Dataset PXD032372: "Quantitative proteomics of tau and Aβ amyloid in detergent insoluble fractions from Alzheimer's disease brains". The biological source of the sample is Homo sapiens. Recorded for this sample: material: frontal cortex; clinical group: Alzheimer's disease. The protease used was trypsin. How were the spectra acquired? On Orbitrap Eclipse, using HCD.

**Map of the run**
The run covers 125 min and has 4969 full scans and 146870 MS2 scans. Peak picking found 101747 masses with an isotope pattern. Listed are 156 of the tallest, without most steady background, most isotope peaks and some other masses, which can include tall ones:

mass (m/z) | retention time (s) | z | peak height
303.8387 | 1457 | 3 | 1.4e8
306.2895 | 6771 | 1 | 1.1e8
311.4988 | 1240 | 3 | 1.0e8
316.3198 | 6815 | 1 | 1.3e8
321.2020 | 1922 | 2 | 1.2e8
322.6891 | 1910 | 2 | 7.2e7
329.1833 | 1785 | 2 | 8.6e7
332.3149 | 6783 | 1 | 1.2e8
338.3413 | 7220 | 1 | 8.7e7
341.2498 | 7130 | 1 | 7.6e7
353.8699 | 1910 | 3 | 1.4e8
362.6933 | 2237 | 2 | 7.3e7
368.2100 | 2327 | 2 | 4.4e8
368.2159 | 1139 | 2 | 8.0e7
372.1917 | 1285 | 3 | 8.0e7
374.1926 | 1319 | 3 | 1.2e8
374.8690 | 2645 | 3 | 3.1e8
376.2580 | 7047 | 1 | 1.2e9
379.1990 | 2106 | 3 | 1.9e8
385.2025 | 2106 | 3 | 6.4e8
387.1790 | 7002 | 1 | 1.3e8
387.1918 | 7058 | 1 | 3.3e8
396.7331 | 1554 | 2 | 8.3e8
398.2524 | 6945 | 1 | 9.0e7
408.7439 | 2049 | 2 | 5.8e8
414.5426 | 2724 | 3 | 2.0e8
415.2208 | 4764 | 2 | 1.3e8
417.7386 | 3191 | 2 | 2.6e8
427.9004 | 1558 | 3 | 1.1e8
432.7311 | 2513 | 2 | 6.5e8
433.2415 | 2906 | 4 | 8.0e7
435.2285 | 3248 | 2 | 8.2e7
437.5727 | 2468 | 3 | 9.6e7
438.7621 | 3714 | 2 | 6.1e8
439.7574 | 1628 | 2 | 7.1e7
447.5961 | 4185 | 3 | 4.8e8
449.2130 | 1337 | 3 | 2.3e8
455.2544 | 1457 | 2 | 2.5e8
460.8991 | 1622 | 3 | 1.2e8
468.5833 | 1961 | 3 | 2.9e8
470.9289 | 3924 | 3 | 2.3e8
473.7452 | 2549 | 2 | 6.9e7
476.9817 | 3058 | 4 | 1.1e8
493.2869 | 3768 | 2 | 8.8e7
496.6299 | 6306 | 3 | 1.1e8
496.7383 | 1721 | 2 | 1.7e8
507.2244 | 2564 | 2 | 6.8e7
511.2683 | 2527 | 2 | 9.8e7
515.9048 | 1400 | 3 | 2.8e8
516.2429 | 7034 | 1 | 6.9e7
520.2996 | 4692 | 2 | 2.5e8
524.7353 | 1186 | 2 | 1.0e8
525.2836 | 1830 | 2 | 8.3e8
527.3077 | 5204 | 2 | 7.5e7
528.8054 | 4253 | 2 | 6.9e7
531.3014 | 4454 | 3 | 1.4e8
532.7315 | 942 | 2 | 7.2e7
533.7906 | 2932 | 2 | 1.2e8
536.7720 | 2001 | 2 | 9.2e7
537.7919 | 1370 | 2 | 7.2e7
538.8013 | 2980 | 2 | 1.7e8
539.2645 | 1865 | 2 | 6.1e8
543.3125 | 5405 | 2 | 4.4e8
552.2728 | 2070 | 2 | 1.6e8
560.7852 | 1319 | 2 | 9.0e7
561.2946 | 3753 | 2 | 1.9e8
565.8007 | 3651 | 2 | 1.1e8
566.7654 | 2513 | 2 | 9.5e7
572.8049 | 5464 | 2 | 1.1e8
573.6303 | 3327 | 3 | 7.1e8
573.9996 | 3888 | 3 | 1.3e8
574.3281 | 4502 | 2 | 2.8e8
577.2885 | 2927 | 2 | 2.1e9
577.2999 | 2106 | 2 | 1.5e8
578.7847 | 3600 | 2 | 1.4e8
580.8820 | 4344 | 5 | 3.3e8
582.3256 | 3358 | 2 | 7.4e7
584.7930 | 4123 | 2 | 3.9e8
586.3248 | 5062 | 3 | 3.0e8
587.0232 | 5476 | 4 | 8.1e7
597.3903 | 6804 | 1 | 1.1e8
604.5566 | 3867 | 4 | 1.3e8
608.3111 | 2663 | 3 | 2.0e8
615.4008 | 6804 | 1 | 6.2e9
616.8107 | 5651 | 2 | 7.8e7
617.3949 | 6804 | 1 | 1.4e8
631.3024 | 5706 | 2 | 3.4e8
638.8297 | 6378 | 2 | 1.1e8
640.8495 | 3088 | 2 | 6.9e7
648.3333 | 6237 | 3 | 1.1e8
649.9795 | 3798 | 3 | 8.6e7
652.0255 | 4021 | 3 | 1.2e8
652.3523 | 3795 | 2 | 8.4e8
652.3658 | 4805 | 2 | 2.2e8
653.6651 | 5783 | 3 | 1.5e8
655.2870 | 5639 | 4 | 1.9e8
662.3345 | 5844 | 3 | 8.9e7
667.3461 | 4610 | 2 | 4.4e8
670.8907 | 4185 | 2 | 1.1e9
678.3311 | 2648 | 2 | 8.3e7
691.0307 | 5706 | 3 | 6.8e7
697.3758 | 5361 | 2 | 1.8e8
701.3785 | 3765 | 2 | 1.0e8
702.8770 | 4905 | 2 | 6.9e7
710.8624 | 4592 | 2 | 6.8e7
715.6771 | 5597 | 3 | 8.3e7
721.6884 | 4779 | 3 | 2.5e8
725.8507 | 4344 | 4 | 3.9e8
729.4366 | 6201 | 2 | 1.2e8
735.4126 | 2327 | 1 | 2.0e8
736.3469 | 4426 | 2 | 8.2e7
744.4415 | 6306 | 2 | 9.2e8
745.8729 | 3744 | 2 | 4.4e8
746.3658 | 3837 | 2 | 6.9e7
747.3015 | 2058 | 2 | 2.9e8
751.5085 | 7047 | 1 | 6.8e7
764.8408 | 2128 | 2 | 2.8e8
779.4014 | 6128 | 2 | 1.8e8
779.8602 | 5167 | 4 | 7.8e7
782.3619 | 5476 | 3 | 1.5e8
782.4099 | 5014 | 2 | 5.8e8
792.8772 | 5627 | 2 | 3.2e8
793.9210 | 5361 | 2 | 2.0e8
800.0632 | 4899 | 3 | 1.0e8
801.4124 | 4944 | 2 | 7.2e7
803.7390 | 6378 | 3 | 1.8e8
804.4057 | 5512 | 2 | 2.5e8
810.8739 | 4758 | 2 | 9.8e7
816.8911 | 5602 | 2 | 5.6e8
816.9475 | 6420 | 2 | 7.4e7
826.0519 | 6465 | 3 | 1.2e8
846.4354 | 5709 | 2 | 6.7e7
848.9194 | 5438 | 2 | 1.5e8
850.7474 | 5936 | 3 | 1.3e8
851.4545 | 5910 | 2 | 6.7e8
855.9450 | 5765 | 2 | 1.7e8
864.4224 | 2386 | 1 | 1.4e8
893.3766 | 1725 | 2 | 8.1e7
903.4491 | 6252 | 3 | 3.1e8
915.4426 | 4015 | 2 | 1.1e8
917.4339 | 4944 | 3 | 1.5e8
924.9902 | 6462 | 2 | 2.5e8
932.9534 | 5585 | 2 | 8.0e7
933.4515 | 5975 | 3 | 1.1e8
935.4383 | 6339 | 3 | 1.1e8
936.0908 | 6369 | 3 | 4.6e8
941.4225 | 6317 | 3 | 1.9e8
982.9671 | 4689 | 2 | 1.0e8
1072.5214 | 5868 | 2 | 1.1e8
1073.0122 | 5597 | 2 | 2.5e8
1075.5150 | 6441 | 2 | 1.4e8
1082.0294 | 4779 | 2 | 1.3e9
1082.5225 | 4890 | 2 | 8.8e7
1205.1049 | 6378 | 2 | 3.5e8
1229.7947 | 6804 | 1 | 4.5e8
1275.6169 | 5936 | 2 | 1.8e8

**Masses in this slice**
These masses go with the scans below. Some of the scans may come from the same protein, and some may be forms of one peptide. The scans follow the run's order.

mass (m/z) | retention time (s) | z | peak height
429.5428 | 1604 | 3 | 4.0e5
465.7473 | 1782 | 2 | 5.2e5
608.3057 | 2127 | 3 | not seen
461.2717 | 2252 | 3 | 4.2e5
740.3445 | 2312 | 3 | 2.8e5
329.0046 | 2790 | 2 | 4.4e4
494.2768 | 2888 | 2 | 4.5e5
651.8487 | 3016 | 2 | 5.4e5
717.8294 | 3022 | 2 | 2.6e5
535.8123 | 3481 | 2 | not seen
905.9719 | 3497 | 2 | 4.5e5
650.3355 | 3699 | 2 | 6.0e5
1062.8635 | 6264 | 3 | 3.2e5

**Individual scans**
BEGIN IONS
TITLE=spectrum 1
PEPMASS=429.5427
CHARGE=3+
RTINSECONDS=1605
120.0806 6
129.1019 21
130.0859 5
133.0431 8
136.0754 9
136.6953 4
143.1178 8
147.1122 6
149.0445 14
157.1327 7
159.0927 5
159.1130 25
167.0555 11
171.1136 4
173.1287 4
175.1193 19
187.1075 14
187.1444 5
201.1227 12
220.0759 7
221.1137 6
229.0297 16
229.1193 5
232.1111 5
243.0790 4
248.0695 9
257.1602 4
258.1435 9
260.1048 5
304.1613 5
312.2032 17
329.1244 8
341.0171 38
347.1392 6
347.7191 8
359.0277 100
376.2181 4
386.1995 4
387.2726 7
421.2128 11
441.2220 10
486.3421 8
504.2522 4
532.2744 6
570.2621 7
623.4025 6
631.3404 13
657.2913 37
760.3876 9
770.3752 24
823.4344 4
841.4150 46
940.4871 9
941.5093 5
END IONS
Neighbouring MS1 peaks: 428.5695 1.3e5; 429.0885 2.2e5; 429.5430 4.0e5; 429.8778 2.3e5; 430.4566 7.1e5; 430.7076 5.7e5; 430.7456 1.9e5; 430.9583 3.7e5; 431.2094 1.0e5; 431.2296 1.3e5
Peak identities: 175.12: y1 +R, 304.16: y2 +E, 441.22: y3 +H, 221.11: y3²⁺, 570.26: y4 +E, 657.29: y5 +S, 770.38: y6 +L, 841.42: y7 +A, 421.21: y7²⁺, 940.49: y8 +V, 260.10: b2 +VC[Carbamidomethyl], 347.14: b3 +S, 329.12: b3-H2O, 232.11: a2, 258.14: internal SVA, 133.04: immonium C(cam)
Sequence: VC[Carbamidomethyl]SVALSEHER
Certainty: high
Source protein: Ankyrin repeat domain-containing protein 24 (ANKRD24, Q8TF21)

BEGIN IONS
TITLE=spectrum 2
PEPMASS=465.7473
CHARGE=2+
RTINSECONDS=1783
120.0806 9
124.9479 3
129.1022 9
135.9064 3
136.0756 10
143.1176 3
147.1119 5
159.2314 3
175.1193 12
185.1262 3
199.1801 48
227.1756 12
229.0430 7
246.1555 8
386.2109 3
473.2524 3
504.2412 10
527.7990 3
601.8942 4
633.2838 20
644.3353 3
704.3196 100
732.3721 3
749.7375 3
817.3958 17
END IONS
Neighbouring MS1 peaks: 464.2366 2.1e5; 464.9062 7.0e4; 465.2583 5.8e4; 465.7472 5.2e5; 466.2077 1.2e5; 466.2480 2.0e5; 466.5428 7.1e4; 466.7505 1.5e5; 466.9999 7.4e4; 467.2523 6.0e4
Peak identities: 175.12: y1 +R, 246.16: y2 +A, 504.24: y4 +EE, 633.28: y5 +E, 704.32: y6 +A, 817.40: y7 +L, 227.18: b2 +LL, 199.18: a2
Sequence: LLAEEEAR
Certainty: high
Source protein: Ankyrin repeat domain-containing protein 24 (ANKRD24, Q8TF21)

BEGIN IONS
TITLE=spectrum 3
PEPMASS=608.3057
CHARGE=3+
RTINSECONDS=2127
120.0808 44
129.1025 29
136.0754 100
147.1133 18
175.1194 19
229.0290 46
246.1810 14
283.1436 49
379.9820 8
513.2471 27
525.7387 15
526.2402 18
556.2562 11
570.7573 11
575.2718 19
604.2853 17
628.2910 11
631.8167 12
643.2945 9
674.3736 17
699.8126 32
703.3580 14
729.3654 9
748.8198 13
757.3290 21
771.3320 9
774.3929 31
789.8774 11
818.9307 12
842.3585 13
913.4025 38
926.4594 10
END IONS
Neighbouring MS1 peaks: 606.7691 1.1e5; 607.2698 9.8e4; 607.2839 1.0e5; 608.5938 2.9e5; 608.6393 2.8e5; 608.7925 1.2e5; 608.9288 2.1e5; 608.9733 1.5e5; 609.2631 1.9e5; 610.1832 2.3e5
Peak identities: 147.11: y1 +K, 246.18: y2 +V, 674.37: y6, 771.33: b7, 842.36: b8 +A, 913.40: b9 +A, 525.74: b10²⁺ +H, 575.27: b11²⁺ +V, 631.82: b12²⁺ +I, 129.10: y1-H2O, 703.36: y14-H2O²⁺, 526.24: b10²⁺ M+1
Sequence: RNEQN[Deamidated]GAAAHVIAEDVK
Certainty: medium
Alternatives: RN[Deamidated]EQNGAAAHVIAEDVK - very low
Positional isomers that this scan does not fully resolve.
Source protein: DNA-directed RNA polymerase II subunit RPB1 (POLR2A, P24928)

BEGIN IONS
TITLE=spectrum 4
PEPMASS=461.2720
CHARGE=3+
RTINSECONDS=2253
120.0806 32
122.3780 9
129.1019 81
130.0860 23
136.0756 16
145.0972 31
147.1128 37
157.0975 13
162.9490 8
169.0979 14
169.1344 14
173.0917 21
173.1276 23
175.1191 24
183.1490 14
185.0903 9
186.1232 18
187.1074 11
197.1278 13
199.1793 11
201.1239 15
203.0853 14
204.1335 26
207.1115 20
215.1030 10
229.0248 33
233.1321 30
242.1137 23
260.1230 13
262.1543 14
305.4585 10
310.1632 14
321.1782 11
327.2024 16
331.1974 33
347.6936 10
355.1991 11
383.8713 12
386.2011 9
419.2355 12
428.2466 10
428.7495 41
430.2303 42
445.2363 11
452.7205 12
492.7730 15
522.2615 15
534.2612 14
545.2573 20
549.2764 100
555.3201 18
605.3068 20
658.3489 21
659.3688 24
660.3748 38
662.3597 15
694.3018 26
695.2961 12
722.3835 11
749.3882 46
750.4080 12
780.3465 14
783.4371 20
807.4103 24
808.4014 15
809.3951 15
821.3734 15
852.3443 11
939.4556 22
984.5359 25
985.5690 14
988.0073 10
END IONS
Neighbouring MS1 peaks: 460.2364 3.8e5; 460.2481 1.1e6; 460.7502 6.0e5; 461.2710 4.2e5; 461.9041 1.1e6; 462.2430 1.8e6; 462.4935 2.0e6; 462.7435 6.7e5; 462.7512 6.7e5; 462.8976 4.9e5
Peak identities: 147.11: y1 +K, 204.13: y2 +G, 430.23: y4 +PE, 545.26: y5 +D, 984.54: y9, 492.77: y9²⁺, 186.12: b2 +KG, 129.10: y1-H2O, 130.09: y1-NH3, 187.11: y2-NH3, 169.10: b2-NH3
Sequence: KGLVPTKLDPEGK
Certainty: high
Source protein: Ankyrin repeat domain-containing protein 24 (ANKRD24, Q8TF21)

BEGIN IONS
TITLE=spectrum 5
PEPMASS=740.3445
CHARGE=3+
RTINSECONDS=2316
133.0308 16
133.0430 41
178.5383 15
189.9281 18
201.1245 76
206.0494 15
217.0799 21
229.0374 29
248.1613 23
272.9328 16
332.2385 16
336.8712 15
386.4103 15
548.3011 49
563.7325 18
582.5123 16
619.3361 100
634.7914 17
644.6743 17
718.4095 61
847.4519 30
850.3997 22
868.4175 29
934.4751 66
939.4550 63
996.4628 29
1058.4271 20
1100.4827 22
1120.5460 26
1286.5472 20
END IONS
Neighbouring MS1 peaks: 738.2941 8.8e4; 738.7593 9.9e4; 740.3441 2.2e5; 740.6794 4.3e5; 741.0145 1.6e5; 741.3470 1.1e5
Peak identities: 248.16: y2 +TK, 548.30: y6, 619.34: y7 +A, 718.41: y8 +V, 847.45: y9 +E, 934.48: y10 +S, 1120.55: y12 +GE, 868.42: b8, 939.46: b9 +A, 850.40: b8-H2O, 201.12: a2, 217.08: internal ES, 133.04: immonium C(cam)
Sequence: EVPREEGAAC[Carbamidomethyl]GESEVAGATATK
Certainty: fairly high
Source protein: Ankyrin repeat domain-containing protein 24 (ANKRD24, Q8TF21)

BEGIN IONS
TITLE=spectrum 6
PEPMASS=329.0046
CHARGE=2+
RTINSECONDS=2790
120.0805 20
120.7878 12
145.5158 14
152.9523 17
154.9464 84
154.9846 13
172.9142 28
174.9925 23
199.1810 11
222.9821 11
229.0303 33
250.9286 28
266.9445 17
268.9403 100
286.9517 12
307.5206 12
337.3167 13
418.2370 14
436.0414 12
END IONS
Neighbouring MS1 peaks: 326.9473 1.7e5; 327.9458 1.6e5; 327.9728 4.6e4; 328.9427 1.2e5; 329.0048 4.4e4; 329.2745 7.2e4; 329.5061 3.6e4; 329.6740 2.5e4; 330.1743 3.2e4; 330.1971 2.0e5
Peak identities: -
Sequence: no confident match

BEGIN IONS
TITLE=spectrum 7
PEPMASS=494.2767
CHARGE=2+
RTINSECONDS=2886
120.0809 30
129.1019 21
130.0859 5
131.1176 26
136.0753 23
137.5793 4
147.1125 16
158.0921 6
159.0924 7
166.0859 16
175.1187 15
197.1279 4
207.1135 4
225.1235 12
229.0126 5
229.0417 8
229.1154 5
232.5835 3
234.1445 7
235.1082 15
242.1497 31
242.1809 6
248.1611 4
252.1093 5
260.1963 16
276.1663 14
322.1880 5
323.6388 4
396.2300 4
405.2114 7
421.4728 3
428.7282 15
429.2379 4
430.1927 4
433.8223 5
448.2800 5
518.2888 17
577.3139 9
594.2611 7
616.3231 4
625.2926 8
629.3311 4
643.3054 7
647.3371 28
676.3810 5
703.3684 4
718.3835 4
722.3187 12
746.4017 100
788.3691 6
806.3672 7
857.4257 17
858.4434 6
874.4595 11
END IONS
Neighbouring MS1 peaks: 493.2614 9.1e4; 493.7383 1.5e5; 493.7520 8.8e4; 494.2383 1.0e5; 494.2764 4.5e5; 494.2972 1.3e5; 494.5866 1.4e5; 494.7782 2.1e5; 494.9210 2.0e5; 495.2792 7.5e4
Peak identities: 175.12: y1 +R, 276.17: y2 +T, 405.21: y3 +E, 518.29: y4 +L, 647.34: y5 +E, 746.40: y6 +V, 874.46: y7 +Q, 242.15: b2 +LQ, 158.09: y1-NH3, 629.33: y5-H2O, 857.43: y7-NH3, 428.73: y7-H2O²⁺, 225.12: b2-NH3
Sequence: LQVELETR
Certainty: high
Source protein: Ankyrin repeat domain-containing protein 24 (ANKRD24, Q8TF21)

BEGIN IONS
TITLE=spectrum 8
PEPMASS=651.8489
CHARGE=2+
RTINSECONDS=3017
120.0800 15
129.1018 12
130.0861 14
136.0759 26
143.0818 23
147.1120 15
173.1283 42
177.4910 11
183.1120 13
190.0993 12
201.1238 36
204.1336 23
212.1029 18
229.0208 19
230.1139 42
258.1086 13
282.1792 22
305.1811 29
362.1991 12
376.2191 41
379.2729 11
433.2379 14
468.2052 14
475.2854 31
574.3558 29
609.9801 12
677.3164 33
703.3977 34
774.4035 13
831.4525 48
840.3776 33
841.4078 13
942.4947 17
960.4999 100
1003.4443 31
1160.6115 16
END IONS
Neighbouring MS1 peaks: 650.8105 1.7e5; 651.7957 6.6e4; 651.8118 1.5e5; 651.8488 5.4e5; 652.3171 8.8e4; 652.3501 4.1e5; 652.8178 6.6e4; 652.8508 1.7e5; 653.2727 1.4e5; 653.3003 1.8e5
Peak identities: 147.11: y1 +K, 204.13: y2 +G, 305.18: y3 +T, 376.22: y4 +A, 475.29: y5 +V, 574.36: y6 +V, 703.40: y7 +E, 831.45: y8 +Q, 960.50: y9 +E, 1160.61: y11 +SL, 143.08: b2 +AA, 230.11: b3 +S, 129.10: y1-H2O, 130.09: y1-NH3, 942.49: y9-H2O, 212.10: b3-H2O, 173.13: internal SL-CO, 183.11: internal SL-H2O, 201.12: internal SL, 258.11: internal EQ
Sequence: AASLEQEVVATGK
Certainty: high
Source protein: Ankyrin repeat domain-containing protein 24 (ANKRD24, Q8TF21)

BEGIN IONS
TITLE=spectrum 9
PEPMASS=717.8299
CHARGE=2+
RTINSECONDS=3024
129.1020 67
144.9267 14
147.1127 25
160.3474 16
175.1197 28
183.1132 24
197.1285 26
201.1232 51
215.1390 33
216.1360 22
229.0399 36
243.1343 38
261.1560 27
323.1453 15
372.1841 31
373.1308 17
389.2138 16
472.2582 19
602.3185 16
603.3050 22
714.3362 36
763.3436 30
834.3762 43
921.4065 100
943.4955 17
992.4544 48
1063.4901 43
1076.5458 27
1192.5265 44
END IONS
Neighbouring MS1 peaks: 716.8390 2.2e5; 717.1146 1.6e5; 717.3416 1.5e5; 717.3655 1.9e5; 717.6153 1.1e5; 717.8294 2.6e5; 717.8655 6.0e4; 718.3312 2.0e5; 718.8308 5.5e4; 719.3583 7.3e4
Peak identities: 175.12: y1 +R, 603.31: y5, 763.34: y6 +C[Carbamidomethyl], 834.38: y7 +A, 921.41: y8 +S, 992.45: y9 +A, 1063.49: y10 +A, 1192.53: y11 +E, 243.13: b2 +EL, 215.14: a2
Sequence: ELEAASAC[Carbamidomethyl]LDEAR
Certainty: high
Source protein: Ankyrin repeat domain-containing protein 24 (ANKRD24, Q8TF21)

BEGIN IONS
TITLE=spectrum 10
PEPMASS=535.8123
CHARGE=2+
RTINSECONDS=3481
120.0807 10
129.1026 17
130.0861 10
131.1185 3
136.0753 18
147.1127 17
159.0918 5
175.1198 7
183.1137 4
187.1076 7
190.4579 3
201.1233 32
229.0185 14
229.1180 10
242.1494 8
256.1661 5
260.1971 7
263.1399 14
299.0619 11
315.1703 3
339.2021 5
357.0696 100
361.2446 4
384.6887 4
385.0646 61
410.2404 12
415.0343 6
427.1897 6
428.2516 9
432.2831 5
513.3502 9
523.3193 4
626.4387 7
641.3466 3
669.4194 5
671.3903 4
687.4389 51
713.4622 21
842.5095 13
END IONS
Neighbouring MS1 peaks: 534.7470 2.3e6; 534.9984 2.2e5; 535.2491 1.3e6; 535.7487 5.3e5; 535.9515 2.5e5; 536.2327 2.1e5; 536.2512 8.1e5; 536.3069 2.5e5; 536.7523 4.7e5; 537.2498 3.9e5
Peak identities: 147.11: y1 +K, 513.35: y4 +IRP, 626.44: y5 +I, 713.46: y6 +S, 842.51: y7 +E, 229.12: b2 +DL, 129.10: y1-H2O, 130.09: y1-NH3, 201.12: a2
Sequence: DLESIIRPK
Certainty: high
Source protein: tRNA-queuosine alpha-mannosyltransferase (GTDC1, Q4AE62)

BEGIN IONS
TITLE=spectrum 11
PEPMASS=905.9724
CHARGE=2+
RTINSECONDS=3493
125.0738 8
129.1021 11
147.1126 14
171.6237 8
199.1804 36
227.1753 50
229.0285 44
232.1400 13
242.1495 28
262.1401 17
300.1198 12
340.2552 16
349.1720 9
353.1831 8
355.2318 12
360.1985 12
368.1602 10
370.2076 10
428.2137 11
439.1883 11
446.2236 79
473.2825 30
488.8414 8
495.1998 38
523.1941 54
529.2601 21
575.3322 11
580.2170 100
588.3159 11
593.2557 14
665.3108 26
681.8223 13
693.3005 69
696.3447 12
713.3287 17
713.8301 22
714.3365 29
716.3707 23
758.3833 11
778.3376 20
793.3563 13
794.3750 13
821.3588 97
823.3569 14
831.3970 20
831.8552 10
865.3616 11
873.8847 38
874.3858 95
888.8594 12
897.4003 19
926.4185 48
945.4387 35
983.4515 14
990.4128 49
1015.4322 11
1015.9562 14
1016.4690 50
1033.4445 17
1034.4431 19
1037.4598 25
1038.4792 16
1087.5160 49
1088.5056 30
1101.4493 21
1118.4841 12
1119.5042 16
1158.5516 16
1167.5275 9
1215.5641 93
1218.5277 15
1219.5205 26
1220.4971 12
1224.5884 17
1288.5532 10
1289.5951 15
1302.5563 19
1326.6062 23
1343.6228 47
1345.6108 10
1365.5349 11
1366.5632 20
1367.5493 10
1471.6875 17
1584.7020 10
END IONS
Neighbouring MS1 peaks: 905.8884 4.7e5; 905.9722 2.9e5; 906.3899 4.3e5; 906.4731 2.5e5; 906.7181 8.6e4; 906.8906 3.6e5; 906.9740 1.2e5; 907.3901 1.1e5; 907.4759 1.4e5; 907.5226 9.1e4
Peak identities: 232.14: y2 +GR, 360.20: y3 +Q, 473.28: y4 +L, 588.32: y5 +D, 716.37: y6 +Q, 831.40: y7 +D, 945.44: y8 +N, 1016.47: y9 +A, 1087.52: y10 +A, 1158.55: y11 +A, 1215.56: y12 +G, 1343.62: y13 +Q, 1471.69: y14 +Q, 227.18: b2 +LL, 340.26: b3 +L, 1326.61: y13-NH3, 199.18: a2, 355.23: internal LLQ, 370.21: internal LQQ
Sequence: LLLQQGAAANDQDLQGR
Certainty: high
Source protein: Ankyrin repeat domain-containing protein 24 (ANKRD24, Q8TF21)

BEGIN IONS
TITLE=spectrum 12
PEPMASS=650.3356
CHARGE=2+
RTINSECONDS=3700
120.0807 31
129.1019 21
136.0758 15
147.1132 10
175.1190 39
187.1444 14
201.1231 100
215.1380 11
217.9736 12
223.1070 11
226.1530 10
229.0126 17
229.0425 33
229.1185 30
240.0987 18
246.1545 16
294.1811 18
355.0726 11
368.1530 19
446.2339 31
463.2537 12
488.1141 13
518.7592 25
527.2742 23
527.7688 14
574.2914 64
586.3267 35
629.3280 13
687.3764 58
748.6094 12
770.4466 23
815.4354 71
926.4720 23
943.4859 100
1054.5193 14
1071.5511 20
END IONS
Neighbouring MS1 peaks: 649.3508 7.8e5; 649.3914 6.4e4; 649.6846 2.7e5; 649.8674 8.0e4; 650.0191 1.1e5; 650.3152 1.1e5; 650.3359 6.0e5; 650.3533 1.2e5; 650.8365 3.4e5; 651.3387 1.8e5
Peak identities: 175.12: y1 +R, 246.15: y2 +A, 446.23: y4 +EA, 574.29: y5 +Q, 687.38: y6 +L, 815.44: y7 +Q, 943.49: y8 +Q, 1071.55: y9 +Q, 229.12: b2 +DL, 1054.52: b9, 926.47: y8-NH3, 463.25: y8-H2O²⁺, 527.27: y9-H2O²⁺, 527.77: y9-NH3²⁺, 201.12: a2
Sequence: DLQQQLQEAAR
Certainty: high
Source protein: Ankyrin repeat domain-containing protein 24 (ANKRD24, Q8TF21)

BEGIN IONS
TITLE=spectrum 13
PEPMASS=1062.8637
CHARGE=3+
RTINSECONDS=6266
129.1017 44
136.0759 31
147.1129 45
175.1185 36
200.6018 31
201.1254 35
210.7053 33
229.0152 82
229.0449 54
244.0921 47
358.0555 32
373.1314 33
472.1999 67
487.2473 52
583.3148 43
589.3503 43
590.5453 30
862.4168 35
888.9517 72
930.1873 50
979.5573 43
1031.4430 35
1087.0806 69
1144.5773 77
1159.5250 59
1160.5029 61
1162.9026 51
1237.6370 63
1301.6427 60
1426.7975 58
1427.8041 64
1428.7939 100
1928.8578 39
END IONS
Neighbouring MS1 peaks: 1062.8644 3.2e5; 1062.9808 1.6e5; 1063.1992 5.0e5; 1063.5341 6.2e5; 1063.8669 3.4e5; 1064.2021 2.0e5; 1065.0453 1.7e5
Peak identities: -
Sequence: no reliable match

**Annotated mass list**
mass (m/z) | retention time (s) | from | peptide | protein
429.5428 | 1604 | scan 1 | VC[Carbamidomethyl]SVALSEHER | ANKRD24
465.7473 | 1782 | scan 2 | LLAEEEAR | ANKRD24
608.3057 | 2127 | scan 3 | RNEQN[Deamidated]GAAAHVIAEDVK (site uncertain) | POLR2A
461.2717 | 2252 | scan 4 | KGLVPTKLDPEGK | ANKRD24
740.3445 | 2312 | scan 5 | EVPREEGAAC[Carbamidomethyl]GESEVAGATATK | ANKRD24
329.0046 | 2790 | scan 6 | unknown | -
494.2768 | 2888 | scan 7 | LQVELETR | ANKRD24
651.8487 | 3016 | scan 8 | AASLEQEVVATGK | ANKRD24
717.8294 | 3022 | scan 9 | ELEAASAC[Carbamidomethyl]LDEAR | ANKRD24
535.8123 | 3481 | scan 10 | DLESIIRPK | GTDC1
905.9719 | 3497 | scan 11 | LLLQQGAAANDQDLQGR | ANKRD24
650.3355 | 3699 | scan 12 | DLQQQLQEAAR | ANKRD24
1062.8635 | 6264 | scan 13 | unknown | -

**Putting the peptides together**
- Scans 1, 2, 4, 5, 7, 8, 9, 11 and 12: 9 peptides of Ankyrin repeat domain-containing protein 24 (ANKRD24, Q8TF21). These scans cover residues 71-83, 199-215, 517-538, 721-728, 807-819, 823-830, 933-945, 959-969 and 1093-1103 of its 1146 residues.